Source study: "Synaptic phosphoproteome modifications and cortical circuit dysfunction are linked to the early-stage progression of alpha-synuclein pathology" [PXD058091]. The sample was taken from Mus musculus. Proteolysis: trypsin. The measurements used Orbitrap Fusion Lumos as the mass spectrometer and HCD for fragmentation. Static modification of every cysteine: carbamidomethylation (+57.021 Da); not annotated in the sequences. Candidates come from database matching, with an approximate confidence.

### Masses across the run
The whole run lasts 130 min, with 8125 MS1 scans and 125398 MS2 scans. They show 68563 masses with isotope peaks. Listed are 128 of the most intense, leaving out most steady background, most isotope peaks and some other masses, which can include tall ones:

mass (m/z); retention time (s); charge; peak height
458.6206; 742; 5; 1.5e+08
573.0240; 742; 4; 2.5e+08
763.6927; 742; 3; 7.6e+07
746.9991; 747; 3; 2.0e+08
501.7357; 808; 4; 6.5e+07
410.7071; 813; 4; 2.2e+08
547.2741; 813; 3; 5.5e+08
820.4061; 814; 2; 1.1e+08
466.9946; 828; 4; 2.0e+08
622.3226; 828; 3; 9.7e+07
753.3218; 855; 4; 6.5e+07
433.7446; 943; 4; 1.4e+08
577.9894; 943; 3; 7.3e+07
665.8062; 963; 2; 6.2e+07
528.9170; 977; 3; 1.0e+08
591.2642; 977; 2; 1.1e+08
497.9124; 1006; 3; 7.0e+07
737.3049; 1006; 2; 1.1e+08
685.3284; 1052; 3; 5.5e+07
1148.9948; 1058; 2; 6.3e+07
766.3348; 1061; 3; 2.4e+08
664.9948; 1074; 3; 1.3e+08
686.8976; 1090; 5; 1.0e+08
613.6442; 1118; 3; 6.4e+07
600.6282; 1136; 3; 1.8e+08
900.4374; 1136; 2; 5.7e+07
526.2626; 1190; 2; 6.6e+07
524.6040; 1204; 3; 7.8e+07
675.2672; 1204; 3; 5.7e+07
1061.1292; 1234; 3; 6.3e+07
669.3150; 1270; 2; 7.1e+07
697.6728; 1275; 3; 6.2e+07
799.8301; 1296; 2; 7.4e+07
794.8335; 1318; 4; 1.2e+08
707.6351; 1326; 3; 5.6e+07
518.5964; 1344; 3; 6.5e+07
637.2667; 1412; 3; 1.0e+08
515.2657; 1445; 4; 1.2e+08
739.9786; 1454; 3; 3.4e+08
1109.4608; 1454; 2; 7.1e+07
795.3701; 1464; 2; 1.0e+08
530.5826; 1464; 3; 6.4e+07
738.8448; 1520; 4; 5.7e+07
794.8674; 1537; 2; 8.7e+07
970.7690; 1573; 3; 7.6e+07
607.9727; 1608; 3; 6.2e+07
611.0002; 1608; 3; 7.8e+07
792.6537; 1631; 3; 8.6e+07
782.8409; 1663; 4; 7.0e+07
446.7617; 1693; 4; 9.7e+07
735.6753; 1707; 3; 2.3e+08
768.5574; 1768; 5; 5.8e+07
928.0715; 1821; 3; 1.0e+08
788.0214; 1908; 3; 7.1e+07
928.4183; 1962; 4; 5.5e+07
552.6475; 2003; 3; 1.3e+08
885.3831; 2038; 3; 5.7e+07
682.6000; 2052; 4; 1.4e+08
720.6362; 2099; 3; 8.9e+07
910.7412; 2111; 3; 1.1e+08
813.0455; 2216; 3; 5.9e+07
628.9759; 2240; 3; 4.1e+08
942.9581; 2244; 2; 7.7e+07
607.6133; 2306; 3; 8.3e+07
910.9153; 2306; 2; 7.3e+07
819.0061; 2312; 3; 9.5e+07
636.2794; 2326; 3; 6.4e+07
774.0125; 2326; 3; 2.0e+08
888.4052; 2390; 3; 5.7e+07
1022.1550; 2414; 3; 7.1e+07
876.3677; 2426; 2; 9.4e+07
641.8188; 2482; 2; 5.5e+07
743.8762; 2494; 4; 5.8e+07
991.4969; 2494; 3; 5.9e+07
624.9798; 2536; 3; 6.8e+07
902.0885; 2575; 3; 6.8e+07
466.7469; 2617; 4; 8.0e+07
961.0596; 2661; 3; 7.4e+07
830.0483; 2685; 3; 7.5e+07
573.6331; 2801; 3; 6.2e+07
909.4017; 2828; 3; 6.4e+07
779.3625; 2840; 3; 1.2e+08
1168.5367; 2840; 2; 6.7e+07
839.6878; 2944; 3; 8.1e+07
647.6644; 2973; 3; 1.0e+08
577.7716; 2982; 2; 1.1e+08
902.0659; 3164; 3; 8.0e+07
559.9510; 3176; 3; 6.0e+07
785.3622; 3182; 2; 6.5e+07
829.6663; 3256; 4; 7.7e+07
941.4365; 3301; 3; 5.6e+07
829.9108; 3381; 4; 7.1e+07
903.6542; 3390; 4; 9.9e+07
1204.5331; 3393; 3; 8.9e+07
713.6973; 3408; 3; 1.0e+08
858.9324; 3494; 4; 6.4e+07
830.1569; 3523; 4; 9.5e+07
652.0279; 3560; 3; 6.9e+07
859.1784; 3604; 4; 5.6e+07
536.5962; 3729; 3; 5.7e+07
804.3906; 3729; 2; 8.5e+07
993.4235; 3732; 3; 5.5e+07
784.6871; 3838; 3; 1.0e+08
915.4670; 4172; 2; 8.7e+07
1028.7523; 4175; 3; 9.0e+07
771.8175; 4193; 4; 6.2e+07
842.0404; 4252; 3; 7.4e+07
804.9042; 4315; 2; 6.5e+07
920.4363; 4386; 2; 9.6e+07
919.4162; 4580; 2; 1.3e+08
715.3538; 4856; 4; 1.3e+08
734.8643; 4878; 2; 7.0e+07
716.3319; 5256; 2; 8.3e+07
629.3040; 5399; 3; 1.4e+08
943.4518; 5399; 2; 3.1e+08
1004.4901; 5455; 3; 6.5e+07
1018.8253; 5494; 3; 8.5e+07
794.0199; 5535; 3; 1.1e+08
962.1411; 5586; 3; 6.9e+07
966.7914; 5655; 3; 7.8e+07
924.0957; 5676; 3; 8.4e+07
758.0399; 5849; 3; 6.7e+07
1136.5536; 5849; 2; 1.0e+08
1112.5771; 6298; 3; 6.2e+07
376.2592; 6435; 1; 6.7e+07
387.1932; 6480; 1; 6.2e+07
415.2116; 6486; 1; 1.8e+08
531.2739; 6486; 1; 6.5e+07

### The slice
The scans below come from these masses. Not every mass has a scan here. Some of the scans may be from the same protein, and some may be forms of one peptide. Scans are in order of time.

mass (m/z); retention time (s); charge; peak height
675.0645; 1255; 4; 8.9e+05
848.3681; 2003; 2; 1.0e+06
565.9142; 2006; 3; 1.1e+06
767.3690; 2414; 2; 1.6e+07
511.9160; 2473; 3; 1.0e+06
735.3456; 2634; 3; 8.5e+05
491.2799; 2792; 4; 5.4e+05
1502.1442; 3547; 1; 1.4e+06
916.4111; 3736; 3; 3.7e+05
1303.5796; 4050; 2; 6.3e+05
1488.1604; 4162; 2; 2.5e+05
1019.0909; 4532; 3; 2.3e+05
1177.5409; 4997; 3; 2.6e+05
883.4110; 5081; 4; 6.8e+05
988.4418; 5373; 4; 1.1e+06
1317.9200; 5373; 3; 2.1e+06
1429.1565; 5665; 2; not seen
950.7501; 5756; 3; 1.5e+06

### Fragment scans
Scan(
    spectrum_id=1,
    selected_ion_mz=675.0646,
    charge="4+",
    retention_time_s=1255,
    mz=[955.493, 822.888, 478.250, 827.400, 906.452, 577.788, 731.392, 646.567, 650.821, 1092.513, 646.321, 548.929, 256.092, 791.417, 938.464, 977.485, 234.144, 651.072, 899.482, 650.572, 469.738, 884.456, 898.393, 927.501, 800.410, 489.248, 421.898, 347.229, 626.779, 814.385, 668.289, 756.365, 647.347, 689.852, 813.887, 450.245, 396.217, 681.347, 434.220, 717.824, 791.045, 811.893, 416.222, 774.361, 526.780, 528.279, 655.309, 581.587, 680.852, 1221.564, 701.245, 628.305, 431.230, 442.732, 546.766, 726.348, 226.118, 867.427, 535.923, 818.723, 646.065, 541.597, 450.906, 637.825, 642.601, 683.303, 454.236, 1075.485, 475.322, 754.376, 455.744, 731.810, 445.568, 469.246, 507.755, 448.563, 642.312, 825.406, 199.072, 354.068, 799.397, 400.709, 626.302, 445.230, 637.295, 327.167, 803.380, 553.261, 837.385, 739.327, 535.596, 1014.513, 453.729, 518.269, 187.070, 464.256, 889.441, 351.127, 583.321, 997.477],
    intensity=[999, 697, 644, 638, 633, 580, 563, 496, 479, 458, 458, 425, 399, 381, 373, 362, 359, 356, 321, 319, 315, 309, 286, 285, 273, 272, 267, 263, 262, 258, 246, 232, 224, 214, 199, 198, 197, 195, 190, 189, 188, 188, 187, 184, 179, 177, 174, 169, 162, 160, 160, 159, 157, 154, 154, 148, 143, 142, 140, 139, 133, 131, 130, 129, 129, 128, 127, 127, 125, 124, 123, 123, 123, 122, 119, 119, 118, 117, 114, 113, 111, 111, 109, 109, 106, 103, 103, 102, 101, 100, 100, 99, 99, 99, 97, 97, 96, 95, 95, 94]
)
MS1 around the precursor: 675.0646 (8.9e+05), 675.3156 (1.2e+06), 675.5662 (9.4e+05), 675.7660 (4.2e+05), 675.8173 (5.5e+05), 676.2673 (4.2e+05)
Peak identities:
y2 234.144
y3 347.229
y4 475.322
y7 791.417
y7++ 396.217
y8 906.452
y8++ 453.729
y9 977.485
y9++ 489.248
y10 1092.513
y10++ 546.766
y11 1221.564
y13++ 683.303
y16+++ 581.587
b8 884.456
b8++ 442.732
b9 955.493
b9++ 478.250
b10++ 526.780
b11++ 583.321
y10-NH3 1075.485
y14-H3PO4++ 717.824
y15-H3PO4++ 774.361
y16-H3PO4++ 822.888
y17-H2O++ 898.393
b8-NH3 867.427
b8-NH3++ 434.220
b9-NH3 938.464
b9-H2O++ 469.246
b9-NH3++ 469.738
b10-NH3++ 518.269
b14-H3PO4++ 689.852
b15-H3PO4++ 754.376
b16-H3PO4++ 811.893
a9 927.501
parent-H3PO4++++ 650.572
DA internal 187.070
parent-H3PO4++++ 13C 650.821
parent-H3PO4++++ 13C2 651.072
Best hit: KTARPNSEAPLS(ph)GSEDADDSNKLSK
P(correct): 75%
Also possible: KTARPNSEAPLSGS(ph)EDADDSNKLSK (prob. 20%)
Source protein: Eukaryotic translation initiation factor 5B (Eif5b, Q05D44)

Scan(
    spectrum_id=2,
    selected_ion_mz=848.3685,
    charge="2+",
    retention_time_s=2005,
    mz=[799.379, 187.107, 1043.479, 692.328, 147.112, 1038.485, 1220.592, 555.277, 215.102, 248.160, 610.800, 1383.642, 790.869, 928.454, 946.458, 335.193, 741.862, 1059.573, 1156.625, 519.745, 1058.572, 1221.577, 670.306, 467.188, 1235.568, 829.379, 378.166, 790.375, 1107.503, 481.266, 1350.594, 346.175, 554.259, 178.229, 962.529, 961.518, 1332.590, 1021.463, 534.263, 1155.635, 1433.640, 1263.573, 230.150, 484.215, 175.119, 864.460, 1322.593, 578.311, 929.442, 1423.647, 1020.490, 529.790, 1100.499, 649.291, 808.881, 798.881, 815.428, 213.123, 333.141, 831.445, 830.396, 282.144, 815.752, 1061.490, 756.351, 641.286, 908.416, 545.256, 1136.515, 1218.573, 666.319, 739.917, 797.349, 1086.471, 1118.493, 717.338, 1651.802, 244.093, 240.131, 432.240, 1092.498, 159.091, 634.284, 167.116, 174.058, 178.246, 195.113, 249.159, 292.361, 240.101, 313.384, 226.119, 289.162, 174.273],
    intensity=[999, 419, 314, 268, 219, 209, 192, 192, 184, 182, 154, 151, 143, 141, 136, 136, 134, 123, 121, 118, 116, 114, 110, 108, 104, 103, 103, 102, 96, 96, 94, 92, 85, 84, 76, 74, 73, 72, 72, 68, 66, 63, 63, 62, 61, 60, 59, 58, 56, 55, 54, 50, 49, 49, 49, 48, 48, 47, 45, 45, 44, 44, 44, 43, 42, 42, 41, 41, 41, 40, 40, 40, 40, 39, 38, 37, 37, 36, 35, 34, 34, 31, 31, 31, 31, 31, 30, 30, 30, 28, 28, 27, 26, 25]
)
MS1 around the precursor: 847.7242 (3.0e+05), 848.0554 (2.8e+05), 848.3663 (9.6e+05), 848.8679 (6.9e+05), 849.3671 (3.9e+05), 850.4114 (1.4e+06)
Peak identities:
y1 147.112
y2 248.160
y3 335.193
y5 555.277
y6 670.306
y9 1038.485
y9++ 519.745
b2 215.102
b3 378.166
y2-H2O 230.150
y9-NH3 1021.463
y10-H3PO4 1107.503
y10-H3PO4++ 554.259
y11-H3PO4 1220.592
y11-H3PO4++ 610.800
y12-H3PO4 1383.642
y12-H3PO4++ 692.328
y13-H3PO4++ 741.862
b8-H3PO4 928.454
b9-H3PO4 1043.479
b10-H3PO4 1100.499
b11-H3PO4 1263.573
b12-H3PO4 1350.594
a2 187.107
parent-H3PO4++ 799.379
PRDD internal 484.215
Best hit: DVYLS(ph)PRDDGYSTK
P(correct): 99%
Also possible: none
Source protein: RNA-binding motif protein, X chromosome (Rbmx, Q9WV02) (or a close relative)

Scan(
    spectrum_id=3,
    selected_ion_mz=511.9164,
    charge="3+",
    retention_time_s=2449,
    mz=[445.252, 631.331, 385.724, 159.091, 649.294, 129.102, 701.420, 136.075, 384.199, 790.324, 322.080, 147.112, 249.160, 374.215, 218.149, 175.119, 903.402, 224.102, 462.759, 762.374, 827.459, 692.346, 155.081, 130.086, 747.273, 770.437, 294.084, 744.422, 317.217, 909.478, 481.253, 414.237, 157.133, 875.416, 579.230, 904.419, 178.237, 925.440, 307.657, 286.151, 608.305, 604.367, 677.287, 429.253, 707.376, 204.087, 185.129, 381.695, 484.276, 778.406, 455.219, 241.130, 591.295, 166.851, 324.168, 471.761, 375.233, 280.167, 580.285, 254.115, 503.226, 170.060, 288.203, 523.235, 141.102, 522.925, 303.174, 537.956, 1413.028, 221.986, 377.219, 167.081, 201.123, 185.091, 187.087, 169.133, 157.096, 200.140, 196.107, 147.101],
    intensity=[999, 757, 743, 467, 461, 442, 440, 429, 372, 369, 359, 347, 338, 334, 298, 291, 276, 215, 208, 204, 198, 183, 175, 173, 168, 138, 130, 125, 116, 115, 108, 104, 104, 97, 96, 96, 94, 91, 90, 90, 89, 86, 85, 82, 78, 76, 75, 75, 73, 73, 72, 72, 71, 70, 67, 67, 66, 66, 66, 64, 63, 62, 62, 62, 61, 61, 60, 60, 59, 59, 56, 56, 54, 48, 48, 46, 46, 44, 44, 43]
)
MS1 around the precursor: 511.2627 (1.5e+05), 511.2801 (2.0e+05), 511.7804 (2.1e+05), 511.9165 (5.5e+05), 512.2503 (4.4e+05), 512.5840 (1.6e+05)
Peak identities:
y1 175.119
y2 303.174
y3 374.215
y4 445.252
y5 631.331
b5 579.230
b7 790.324
b8 903.402
y2-NH3 286.151
y5-NH3++ 307.657
b4-H3PO4 384.199
b5-H3PO4 481.253
b5-H3PO4++ 241.130
b7-H3PO4 692.346
a8 875.416
immonium W 159.091
Best hit: SRS(ph)APPNLWAAQR
P(correct): 55%
Also possible: S(ph)RSAPPNLWAAQR (prob. 40%)
Source protein: Bcl2-associated agonist of cell death (Bad, Q61337)

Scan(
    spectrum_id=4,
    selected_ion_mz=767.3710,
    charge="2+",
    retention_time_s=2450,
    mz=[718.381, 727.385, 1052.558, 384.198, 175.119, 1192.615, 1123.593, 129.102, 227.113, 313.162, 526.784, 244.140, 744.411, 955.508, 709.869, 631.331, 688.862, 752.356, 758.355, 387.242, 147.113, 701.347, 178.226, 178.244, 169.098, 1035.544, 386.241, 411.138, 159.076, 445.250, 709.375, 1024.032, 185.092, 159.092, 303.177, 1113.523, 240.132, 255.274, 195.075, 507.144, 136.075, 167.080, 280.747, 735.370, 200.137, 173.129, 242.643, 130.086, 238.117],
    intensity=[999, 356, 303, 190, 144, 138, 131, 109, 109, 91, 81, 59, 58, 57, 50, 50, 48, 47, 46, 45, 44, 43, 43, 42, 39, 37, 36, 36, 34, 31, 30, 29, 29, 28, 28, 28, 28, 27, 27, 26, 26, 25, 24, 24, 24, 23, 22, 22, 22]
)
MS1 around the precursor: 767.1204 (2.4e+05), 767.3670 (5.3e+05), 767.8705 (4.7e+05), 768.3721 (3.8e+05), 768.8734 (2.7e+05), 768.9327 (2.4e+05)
Peak identities:
y1 175.119
y2 303.177
y4 445.250
y5 631.331
y6 744.411
y8 955.508
y9 1052.558
y9++ 526.784
y10 1123.593
b2 244.140
b3 411.138
y6-NH3 727.385
y9-NH3 1035.544
y11-H3PO4 1192.615
b2-NH3 227.113
b3-H3PO4 313.162
b4-H3PO4 384.198
parent-H3PO4++ 718.381
parent-H2O++ 758.355
AP internal 169.098
immonium W 159.092
Best hit: SRS(ph)APPNLWAAQR
P(correct): 99%
Also possible: none
Source protein: Bcl2-associated agonist of cell death (Bad, Q61337)

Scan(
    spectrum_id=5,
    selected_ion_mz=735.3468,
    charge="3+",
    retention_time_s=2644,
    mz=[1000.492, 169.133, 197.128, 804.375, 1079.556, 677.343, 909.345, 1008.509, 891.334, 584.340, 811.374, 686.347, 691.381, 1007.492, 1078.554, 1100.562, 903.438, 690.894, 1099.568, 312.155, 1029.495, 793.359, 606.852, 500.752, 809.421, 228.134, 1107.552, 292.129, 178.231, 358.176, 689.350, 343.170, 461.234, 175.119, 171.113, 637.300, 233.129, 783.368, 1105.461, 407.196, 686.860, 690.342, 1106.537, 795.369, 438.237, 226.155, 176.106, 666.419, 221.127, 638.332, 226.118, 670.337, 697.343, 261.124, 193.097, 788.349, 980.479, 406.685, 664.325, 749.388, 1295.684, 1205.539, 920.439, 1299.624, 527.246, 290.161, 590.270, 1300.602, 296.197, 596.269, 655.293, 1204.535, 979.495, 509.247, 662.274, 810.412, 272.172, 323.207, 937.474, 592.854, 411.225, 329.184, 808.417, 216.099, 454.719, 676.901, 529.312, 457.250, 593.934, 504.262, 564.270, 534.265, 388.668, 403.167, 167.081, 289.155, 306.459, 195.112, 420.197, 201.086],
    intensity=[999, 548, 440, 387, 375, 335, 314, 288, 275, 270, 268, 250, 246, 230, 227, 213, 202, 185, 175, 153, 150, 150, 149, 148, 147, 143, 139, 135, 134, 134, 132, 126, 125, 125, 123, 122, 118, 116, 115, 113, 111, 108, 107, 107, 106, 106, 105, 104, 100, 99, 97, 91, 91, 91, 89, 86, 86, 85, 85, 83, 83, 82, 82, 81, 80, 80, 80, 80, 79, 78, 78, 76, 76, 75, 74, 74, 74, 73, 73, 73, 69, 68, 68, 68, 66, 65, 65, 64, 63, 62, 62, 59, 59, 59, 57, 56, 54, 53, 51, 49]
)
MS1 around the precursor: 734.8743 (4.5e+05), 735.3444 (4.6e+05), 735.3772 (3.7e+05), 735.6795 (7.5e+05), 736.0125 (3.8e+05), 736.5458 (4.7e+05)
Peak identities:
y4 461.234
y5 590.270
y6 689.350
y7 804.375
y8 903.438
y9 1000.492
y9++ 500.752
y10 1099.568
y12 1295.684
b3 343.170
b8 909.345
b10 1105.461
b11 1204.535
y3-NH3 329.184
b5-H3PO4 509.247
b6-H3PO4 596.269
b8-H3PO4 811.374
b8-H2O 891.334
b9-H3PO4++ 454.719
b10-H3PO4 1007.492
b11-H3PO4 1106.537
b19-H3PO4++ 980.479
PVV internal 296.197
PVD internal 312.155
VPVD internal 411.225
PVDVED internal 655.293
y10 13C 1100.562
b11 13C 1205.539
Best hit: GREPS(ph)SSQPVVPVDVEDQAK
P(correct): 50%
Also possible: GREPSS(ph)SQPVVPVDVEDQAK (prob. 40%); GREPSSS(ph)QPVVPVDVEDQAK (prob. 5%)
Source protein: Pre-B-cell leukemia transcription factor-interacting protein 1 (Pbxip1, Q3TVI8)
Probable second peptide in the scan: VAGYAAQLEQYQK (2+, m/z 734.87): b2 171.113, b3 228.134, y3 438.237, y6 808.417, y9 1078.554

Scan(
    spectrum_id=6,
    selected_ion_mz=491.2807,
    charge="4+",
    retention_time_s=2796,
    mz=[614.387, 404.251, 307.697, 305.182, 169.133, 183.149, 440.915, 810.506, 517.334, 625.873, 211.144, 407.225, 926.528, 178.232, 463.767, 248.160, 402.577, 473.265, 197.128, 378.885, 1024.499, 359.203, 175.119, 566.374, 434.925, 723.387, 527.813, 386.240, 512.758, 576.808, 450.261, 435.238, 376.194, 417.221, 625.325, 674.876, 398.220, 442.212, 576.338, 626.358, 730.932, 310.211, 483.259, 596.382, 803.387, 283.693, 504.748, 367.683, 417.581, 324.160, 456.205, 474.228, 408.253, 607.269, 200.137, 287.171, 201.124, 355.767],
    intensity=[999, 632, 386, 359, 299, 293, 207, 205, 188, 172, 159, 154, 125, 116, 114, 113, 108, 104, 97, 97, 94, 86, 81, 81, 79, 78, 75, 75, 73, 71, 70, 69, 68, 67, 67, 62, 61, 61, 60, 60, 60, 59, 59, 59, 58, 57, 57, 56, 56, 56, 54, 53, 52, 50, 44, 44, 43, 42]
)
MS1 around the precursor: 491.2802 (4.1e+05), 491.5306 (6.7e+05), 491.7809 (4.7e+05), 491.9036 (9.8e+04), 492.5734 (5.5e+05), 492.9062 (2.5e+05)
Peak identities:
y2 248.160
y3 305.182
y4 404.251
y5 517.334
y6 614.387
y6++ 307.697
y8 810.506
b6++ 376.194
b8 1024.499
b8++ 512.758
b9++ 576.808
b10++ 625.325
b10+++ 417.221
b12++ 723.387
y3-H2O 287.171
y4-H2O 386.240
y6-H2O 596.382
b5-H3PO4 566.374
b5-H3PO4++ 283.693
b6-NH3++ 367.683
b7-H3PO4++ 407.225
b8-H3PO4 926.528
b8-H3PO4++ 463.767
b9-H3PO4++ 527.813
b10-H3PO4++ 576.338
b11-H3PO4++ 625.873
PV-CO internal 169.133
PI-CO internal 183.149
PV internal 197.128
PI internal 211.144
VPI internal 310.211
Best hit: KLRS(ph)VSCLKPVPIVGTK
P(correct): 80%
Also possible: KLRSVS(ph)CLKPVPIVGTK (prob. 20%)
Source protein: Saccharopine dehydrogenase-like oxidoreductase (Sccpdh, Q8R127)

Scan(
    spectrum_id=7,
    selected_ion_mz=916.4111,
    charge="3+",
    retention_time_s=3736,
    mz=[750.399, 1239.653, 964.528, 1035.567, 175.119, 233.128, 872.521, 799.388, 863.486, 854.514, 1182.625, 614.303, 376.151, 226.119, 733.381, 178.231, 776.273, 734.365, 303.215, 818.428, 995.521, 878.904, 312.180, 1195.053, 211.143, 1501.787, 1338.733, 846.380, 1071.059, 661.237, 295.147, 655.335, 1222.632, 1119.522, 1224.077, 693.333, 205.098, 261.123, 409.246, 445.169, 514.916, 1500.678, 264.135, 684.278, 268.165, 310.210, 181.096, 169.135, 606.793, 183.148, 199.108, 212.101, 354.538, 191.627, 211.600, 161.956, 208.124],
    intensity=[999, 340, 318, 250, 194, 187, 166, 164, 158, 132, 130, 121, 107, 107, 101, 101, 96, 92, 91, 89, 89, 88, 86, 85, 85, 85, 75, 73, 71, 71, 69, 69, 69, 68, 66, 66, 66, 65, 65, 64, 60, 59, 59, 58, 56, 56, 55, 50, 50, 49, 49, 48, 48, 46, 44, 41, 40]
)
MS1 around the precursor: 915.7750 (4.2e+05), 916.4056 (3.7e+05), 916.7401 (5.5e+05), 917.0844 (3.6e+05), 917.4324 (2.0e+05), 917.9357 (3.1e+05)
Peak identities:
y1 175.119
y2 312.180
y6 750.399
y7 863.486
y8 964.528
y9 1035.567
y10 1182.625
y11 1239.653
y12 1338.733
y13 1501.787
b2 261.123
b3 376.151
y2-NH3 295.147
y6-NH3 733.381
y11-NH3 1222.632
y21-H3PO4++ 1195.053
b4-H3PO4 445.169
b6-H3PO4 661.237
b7-H3PO4 776.273
a2 233.128
LP-CO internal 183.148
GF internal 205.098
LP internal 211.143
PN internal 212.101
Best hit: PYDS(ph)SEDDKEYVGFATLPNQVHR
P(correct): 55%
Also possible: PYDSS(ph)EDDKEYVGFATLPNQVHR (prob. 40%)
Source protein: Septin-4 (Septin4, P28661)

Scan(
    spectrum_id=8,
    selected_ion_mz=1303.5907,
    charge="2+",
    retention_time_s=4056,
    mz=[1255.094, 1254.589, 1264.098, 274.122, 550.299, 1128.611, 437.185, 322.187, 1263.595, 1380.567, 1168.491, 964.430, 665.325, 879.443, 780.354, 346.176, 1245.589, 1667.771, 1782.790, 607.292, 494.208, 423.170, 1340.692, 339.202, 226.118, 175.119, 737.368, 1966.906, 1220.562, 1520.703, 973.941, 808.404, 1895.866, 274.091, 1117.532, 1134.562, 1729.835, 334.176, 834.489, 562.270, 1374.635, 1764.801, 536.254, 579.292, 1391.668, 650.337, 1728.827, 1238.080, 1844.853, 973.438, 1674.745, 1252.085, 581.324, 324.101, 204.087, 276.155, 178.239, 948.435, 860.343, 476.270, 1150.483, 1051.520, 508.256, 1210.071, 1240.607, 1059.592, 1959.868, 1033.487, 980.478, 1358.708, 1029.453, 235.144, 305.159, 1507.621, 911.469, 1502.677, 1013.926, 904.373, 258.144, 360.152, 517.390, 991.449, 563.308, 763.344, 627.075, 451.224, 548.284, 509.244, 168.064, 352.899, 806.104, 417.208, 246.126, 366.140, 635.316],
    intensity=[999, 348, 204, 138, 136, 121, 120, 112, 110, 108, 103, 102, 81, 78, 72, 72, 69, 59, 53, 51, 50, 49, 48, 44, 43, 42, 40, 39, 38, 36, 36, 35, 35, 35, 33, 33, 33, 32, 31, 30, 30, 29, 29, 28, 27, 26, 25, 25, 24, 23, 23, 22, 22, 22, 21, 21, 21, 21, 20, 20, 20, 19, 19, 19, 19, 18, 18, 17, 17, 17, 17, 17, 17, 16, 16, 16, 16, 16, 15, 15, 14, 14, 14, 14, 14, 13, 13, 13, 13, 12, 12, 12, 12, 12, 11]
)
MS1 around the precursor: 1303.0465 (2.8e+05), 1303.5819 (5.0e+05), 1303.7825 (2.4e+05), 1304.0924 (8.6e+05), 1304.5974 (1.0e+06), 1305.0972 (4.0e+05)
Peak identities:
y1 175.119
y2 322.187
y3 451.224
y4 550.299
y5 665.325
y6 780.354
y9 1168.491
y11 1380.567
b2 226.118
b3 339.202
b5 581.324
b7 834.489
b9 1059.592
y2-NH3 305.159
y9-H2O 1150.483
y16-H3PO4++ 964.430
b5-H2O 563.308
b10-H3PO4 1128.611
b12-H3PO4 1340.692
b15-H3PO4 1728.827
parent-H3PO4++ 1254.589
parent-H3PO4++ 13C 1255.094
b15-H3PO4 13C 1729.835
Best hit: PQILEPRPQS(ph)PDLCDDDVEFR
P(correct): 99%
Also possible: none
Source protein: Septin-4 (Septin4, P28661)

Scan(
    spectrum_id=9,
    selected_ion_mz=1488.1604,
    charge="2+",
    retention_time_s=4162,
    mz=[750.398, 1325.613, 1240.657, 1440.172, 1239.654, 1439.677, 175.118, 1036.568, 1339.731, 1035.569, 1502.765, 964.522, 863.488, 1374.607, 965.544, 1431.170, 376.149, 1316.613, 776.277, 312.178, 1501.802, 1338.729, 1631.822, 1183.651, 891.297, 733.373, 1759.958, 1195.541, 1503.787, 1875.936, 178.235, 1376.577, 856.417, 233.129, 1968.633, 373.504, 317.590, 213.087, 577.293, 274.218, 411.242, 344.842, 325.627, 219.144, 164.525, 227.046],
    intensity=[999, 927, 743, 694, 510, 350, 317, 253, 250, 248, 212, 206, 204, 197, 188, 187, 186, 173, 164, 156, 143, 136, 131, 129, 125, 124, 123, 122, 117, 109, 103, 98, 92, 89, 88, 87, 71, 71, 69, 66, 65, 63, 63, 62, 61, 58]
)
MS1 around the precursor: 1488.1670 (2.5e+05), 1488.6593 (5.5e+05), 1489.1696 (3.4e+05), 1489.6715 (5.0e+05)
Peak identities:
y1 175.118
y2 312.178
y3 411.242
y6 750.398
y7 863.488
y8 964.522
y9 1035.569
y11 1239.654
y12 1338.729
y13 1501.802
y6-NH3 733.373
DPY internal 376.149
y9 13C 1036.568
y11 13C 1240.657
Best hit: LDPYDS(ph)SEDDKEYVGFATLPNQVHR
P(correct): 40%
Also possible: LDPYDSS(ph)EDDKEYVGFATLPNQVHR (prob. 35%); LDPY(ph)DSSEDDKEYVGFATLPNQVHR (prob. 10%)
Source protein: Septin-4 (Septin4, P28661)

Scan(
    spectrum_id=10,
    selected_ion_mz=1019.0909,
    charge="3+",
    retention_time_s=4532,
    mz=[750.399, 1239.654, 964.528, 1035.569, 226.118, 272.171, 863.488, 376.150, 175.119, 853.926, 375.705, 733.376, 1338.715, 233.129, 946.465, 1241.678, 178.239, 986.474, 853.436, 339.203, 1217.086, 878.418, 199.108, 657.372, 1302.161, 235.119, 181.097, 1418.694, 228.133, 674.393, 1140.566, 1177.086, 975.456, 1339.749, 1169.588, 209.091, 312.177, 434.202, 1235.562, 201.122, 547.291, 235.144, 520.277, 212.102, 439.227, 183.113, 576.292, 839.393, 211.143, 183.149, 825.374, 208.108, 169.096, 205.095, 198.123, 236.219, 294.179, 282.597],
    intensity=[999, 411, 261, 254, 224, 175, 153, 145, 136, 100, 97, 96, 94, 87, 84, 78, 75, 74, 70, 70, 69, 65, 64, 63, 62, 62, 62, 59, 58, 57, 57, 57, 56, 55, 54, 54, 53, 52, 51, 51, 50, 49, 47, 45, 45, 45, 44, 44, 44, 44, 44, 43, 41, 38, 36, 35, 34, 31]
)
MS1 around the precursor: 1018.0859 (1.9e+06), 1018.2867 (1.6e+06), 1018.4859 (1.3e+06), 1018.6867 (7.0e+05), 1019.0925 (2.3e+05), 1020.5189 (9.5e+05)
Peak identities:
y1 175.119
y2 312.177
y6 750.399
y6++ 375.705
y7 863.488
y8 964.528
y9 1035.569
y11 1239.654
y12 1338.715
y6-NH3 733.376
y17-NH3++ 986.474
a2 201.122
LP-CO internal 183.149
GF internal 205.095
LP internal 211.143
PN internal 212.102
QV internal 228.133
DPY internal 376.150
PNQV internal 439.227
KEYV internal 520.277
PNQVH internal 576.292
Best hit: LDPYDS(ph)S(ph)EDDKEYVGFATLPNQVHR
P(correct): 35%
Also possible: LDPY(ph)DS(ph)SEDDKEYVGFATLPNQVHR (prob. 20%); LDPY(ph)DSS(ph)EDDKEYVGFATLPNQVHR (prob. 20%); LDPYDS(ph)SEDDKEY(ph)VGFATLPNQVHR (prob. 5%)
Source protein: Septin-4 (Septin4, P28661), if the peptide is right

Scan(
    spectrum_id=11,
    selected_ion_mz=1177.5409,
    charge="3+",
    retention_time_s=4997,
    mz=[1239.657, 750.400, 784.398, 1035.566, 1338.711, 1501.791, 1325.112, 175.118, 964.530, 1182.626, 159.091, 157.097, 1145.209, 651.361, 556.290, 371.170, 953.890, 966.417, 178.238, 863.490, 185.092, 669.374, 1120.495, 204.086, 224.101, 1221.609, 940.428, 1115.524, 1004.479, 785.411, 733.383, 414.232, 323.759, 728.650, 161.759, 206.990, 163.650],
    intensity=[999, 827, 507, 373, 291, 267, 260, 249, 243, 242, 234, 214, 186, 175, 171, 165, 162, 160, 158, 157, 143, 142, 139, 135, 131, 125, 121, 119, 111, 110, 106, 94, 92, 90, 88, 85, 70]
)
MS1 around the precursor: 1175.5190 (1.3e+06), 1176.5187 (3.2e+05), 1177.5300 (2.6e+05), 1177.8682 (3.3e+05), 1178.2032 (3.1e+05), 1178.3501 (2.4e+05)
Peak identities:
y1 175.118
y6 750.400
y7 863.490
y8 964.530
y9 1035.566
y10 1182.626
y11 1239.657
y12 1338.711
y13 1501.791
b2 185.092
b3 371.170
b5 556.290
b6 669.374
b7 784.398
y23-H3PO4++ 1325.112
b6-H2O 651.361
b17-H3PO4++ 966.417
a2 157.097
GKLD internal 414.232
immonium W 159.091
Best hit: SPWGKLDPYDS(ph)SEDDKEYVGFATLPNQVHR
P(correct): 45%
Also possible: SPWGKLDPYDSS(ph)EDDKEYVGFATLPNQVHR (prob. 40%)
Source protein: Septin-4 (Septin4, P28661)

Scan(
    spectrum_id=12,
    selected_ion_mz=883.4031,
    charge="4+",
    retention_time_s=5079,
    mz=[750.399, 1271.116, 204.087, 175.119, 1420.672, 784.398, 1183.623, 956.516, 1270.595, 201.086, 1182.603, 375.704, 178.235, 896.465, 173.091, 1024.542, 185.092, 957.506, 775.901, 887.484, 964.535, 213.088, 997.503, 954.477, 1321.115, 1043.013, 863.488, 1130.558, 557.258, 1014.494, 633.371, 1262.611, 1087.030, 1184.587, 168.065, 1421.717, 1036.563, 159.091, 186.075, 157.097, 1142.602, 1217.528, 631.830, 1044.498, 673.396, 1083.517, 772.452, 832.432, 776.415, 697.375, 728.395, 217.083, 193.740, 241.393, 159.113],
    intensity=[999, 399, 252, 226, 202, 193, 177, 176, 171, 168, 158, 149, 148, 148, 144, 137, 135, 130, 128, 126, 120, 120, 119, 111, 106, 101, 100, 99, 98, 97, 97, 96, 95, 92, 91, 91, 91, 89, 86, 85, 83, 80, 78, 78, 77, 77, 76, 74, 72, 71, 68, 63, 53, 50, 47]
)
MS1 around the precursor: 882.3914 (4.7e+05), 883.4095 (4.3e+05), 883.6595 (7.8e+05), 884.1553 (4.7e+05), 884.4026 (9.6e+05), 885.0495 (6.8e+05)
Peak identities:
y1 175.119
y6 750.399
y6++ 375.704
y7 863.488
y8 964.535
b2 185.092
b7 784.398
a2 157.097
immonium W 159.091
Best hit: SPWGKLDPYDS(ph)SEDDKEYVGFATLPNQVHR
P(correct): 15%
Also possible: SPWGKLDPYDSS(ph)EDDKEYVGFATLPNQVHR (prob. 15%); SPWGKLDPYDSSEDDKEY(ph)VGFATLPNQVHR (prob. 15%); SPWGKLDPY(ph)DSSEDDKEYVGFATLPNQVHR (prob. 5%)
Source protein: Septin-4 (Septin4, P28661), if the peptide is right

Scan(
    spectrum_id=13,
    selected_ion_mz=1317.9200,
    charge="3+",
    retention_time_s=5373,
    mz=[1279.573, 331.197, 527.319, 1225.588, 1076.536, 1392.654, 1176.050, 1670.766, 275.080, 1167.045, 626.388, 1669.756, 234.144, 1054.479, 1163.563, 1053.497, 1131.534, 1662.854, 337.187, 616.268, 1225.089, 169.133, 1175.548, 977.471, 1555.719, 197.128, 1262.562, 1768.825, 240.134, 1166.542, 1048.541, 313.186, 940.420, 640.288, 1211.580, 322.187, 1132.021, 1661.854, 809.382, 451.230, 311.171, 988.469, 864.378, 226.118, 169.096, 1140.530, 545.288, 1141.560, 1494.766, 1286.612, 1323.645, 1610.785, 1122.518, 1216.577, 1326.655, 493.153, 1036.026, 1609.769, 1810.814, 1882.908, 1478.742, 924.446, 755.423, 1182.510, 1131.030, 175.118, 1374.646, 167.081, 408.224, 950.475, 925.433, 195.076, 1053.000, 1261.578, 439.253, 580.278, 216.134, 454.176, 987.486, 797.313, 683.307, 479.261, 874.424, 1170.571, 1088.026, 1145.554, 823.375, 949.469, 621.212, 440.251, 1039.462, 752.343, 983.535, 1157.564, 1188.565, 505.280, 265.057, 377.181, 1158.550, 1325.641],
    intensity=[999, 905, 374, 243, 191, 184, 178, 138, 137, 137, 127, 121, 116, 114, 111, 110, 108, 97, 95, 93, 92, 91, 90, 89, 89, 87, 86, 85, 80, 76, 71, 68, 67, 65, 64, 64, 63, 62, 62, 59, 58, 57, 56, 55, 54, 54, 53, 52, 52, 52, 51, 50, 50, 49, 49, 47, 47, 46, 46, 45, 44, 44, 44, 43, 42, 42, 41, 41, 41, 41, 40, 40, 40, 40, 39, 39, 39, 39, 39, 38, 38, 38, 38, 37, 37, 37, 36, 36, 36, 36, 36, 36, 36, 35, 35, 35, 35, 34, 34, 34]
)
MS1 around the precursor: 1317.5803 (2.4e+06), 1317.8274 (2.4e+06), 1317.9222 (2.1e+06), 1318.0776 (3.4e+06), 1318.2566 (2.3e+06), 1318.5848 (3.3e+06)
Peak identities:
y1 175.118
y2 322.187
y3 451.230
y3++ 226.118
y4 580.278
y6 809.382
y7 940.420
y9 1182.510
y10 1279.573
y10++ 640.288
y11 1392.654
y12 1555.719
y13 1669.756
y14 1768.825
b2 275.080
y10-H2O 1261.578
y10-NH3 1262.562
y11-H2O 1374.646
b7-H3PO4 797.313
VNY internal 377.181
PS(ph)PM internal 493.153
PS(ph)PMQ internal 621.212
y13 13C 1670.766
Best hit: NCPS(ph)PMQTGAATDDSKTNLIVNYLPQNMTQEEFR with an M+1 precursor
P(correct): 65%
Also possible: NCPSPMQTGAATDDS(ph)KTNLIVNYLPQNMTQEEFR with an M+1 precursor (prob. 5%); NCPSPMQT(ph)GAATDDSKTNLIVNYLPQNMTQEEFR with an M+1 precursor (prob. 5%); NCPSPMQTGAAT(ph)DDSKTNLIVNYLPQNMTQEEFR with an M+1 precursor (prob. 5%)
Source protein: ELAV-like protein 4 (Elavl4, Q61701)

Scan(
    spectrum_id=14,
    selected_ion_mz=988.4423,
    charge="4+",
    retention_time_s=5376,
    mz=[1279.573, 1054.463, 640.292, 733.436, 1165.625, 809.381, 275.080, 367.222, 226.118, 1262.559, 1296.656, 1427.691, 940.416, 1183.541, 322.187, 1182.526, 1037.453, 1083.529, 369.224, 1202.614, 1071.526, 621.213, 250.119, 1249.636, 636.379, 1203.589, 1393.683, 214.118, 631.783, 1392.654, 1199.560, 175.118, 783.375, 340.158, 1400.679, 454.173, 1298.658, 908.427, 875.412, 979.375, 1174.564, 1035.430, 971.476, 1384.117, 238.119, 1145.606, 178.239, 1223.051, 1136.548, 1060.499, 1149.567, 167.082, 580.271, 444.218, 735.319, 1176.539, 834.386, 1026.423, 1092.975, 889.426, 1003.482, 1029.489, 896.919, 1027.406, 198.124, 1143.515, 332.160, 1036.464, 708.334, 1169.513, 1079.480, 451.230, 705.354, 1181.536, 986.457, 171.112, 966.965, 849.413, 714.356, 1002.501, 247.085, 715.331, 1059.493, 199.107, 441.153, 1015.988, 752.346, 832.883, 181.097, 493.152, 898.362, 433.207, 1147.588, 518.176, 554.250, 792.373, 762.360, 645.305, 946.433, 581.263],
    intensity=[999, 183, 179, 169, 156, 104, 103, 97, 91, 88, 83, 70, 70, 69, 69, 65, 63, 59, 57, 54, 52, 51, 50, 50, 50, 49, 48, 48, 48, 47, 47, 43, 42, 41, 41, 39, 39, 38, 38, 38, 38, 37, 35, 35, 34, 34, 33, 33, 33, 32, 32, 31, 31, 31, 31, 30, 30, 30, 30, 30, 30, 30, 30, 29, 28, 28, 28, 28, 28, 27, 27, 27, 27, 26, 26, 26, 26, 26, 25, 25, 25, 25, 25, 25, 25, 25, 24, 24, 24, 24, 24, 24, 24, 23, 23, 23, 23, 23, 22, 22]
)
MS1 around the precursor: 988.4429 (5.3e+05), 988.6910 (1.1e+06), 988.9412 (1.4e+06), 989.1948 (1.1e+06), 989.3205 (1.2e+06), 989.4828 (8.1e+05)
Peak identities:
y1 175.118
y2 322.187
y3 451.230
y3++ 226.118
y4 580.271
y5 708.334
y6 809.381
y7 940.416
y8 1054.463
y9 1182.526
y10 1279.573
y10++ 640.292
y11 1392.654
b2 275.080
b19++ 1035.430
y8-H2O 1036.464
y10-NH3 1262.559
y10-NH3++ 631.783
b4-H3PO4 441.153
b8-H3PO4 898.362
b10-H3PO4 1026.423
a2 247.085
VN internal 214.118
PS(ph)PM internal 493.152
PS(ph)PMQ internal 621.213
Best hit: NCPS(ph)PMQTGAATDDSKTNLIVNYLPQNMTQEEFR
P(correct): 60%
Also possible: NCPSPMQTGAATDDS(ph)KTNLIVNYLPQNMTQEEFR (prob. 10%); NCPSPMQT(ph)GAATDDSKTNLIVNYLPQNMTQEEFR (prob. 5%); NCPSPMQTGAAT(ph)DDSKTNLIVNYLPQNMTQEEFR (prob. 5%)
Source protein: ELAV-like protein 4 (Elavl4, Q61701)

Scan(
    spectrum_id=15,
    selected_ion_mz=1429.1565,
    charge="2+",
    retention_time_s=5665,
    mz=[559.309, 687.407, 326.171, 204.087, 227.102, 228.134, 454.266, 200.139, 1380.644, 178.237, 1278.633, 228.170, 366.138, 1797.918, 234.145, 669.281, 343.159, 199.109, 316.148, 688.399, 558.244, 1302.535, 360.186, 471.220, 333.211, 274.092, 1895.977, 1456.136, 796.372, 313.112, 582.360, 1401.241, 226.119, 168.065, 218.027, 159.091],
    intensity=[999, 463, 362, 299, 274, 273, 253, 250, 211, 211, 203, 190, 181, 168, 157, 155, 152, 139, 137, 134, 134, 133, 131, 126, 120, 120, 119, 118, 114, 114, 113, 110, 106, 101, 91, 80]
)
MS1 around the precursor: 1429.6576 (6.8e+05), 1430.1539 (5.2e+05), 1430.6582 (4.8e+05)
Peak identities:
y2 234.145
y3 333.211
y5 559.309
y6 687.407
b2 228.134
b3 343.159
b4 471.220
b5 558.244
b6-H2O 669.281
a2 200.139
PE-CO internal 199.109
PE internal 227.102
VK internal 228.170
PEV internal 326.171
KPEV internal 454.266
Best hit: NIDQSEFEGFSFVNS(ph)EFLKPEVKS
P(correct): 50%
Also possible: NIDQSEFEGFS(ph)FVNSEFLKPEVKS (prob. 25%); NIDQS(ph)EFEGFSFVNSEFLKPEVKS (prob. 15%)
Source protein: Isoform Beta-II of Protein kinase C beta type (Prkcb, P68404-2)

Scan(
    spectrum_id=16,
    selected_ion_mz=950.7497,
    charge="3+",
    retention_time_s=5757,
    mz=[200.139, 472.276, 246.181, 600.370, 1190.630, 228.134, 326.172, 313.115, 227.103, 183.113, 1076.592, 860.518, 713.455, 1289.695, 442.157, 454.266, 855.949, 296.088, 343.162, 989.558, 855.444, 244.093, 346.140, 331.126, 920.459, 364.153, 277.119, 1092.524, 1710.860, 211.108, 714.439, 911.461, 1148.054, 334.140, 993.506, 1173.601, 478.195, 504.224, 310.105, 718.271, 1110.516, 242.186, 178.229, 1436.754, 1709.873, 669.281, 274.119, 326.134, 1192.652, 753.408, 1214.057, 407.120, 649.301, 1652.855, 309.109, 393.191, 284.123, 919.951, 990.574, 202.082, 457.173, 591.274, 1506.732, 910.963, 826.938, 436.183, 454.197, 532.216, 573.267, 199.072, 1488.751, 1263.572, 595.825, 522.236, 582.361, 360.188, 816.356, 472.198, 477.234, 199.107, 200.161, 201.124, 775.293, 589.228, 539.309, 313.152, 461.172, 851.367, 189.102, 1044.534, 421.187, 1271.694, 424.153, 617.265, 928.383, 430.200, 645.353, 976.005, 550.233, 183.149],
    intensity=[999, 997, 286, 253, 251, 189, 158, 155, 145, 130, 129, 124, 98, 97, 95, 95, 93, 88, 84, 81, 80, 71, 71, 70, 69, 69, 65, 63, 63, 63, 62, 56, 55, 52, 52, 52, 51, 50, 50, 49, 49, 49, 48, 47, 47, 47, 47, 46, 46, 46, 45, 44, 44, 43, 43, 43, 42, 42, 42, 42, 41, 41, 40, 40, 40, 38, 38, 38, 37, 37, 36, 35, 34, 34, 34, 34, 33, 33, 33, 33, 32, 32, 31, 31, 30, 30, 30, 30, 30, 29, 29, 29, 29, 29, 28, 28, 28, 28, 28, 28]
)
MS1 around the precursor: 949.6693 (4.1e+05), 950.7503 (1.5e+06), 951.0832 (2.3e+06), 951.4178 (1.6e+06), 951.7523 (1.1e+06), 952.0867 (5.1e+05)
Peak identities:
y2 246.181
y4 472.276
y5 600.370
y6 713.455
y7 860.518
y8 989.558
y9 1076.592
y10 1190.630
y10++ 595.825
y11 1289.695
y11++ 645.353
y12 1436.754
b2 228.134
b3 343.162
y4-H2O 454.266
y5-H2O 582.361
y10-NH3 1173.601
y11-H2O 1271.694
y13-H3PO4++ 753.408
y14-H3PO4 1652.855
y14-H3PO4++ 826.938
y15-H3PO4 1709.873
y15-H3PO4++ 855.444
y17-H3PO4++ 993.506
b2-NH3 211.108
b3-NH3 326.134
b4-NH3 454.197
b6-H3PO4 669.281
b7-H3PO4 816.356
a2 200.139
PE-CO internal 199.107
NS internal 202.082
PE internal 227.103
LK internal 242.186
DQ internal 244.093
EF internal 277.119
NSE-H2O internal 313.115
PEV internal 326.172
NSE internal 331.126
FEG internal 334.140
SEFL internal 477.234
y15-H3PO4++ 13C 855.949
Best hit: NIDQS(ph)EFEGFS(ph)FVNSEFLKPEVK
P(correct): 99%
Also possible: none
Source protein: Isoform Beta-II of Protein kinase C beta type (Prkcb, P68404-2)

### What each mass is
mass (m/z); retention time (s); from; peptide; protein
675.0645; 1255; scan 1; KTARPNSEAPLS(ph)GSEDADDSNKLSK (site uncertain); Eif5b
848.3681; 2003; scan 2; DVYLS(ph)PRDDGYSTK; Rbmx (or a close relative)
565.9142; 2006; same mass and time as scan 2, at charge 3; DVYLS(ph)PRDDGYSTK; Rbmx (or a close relative)
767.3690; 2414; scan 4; SRS(ph)APPNLWAAQR; Bad
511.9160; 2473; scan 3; SRS(ph)APPNLWAAQR (site uncertain); Bad
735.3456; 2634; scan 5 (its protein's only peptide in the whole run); GREPS(ph)SSQPVVPVDVEDQAK (site uncertain); Pbxip1 (rests on one peptide)
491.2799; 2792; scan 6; KLRS(ph)VSCLKPVPIVGTK (site uncertain); Sccpdh
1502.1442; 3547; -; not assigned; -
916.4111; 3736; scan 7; PYDS(ph)SEDDKEYVGFATLPNQVHR (site uncertain); Septin4
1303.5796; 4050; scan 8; PQILEPRPQS(ph)PDLCDDDVEFR; Septin4
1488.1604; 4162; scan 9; LDPYDS(ph)SEDDKEYVGFATLPNQVHR (site uncertain); Septin4
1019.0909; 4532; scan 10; LDPYDS(ph)S(ph)EDDKEYVGFATLPNQVHR (only a guess); Septin4, if the peptide is right
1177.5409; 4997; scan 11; SPWGKLDPYDS(ph)SEDDKEYVGFATLPNQVHR (site uncertain); Septin4
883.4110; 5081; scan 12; SPWGKLDPYDS(ph)SEDDKEYVGFATLPNQVHR (only a guess); Septin4, if the peptide is right
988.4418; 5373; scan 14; NCPS(ph)PMQTGAATDDSKTNLIVNYLPQNMTQEEFR (site uncertain); Elavl4
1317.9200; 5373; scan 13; NCPS(ph)PMQTGAATDDSKTNLIVNYLPQNMTQEEFR with an M+1 precursor (site uncertain); Elavl4
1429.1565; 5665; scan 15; NIDQSEFEGFSFVNS(ph)EFLKPEVKS (site uncertain); Prkcb
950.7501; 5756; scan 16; NIDQS(ph)EFEGFS(ph)FVNSEFLKPEVK; Prkcb

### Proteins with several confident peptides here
- Scans 7, 8, 9 and 11: 4 peptides of Septin-4 (Septin4, P28661). These scans cover residues 59-79 and 107-136 of its 478 residues. Scans 10 and 12 may belong here too.
- Scans 15 and 16: 2 peptides of Isoform Beta-II of Protein kinase C beta type (Prkcb, P68404-2). These scans cover residues 650-673 of its 673 residues.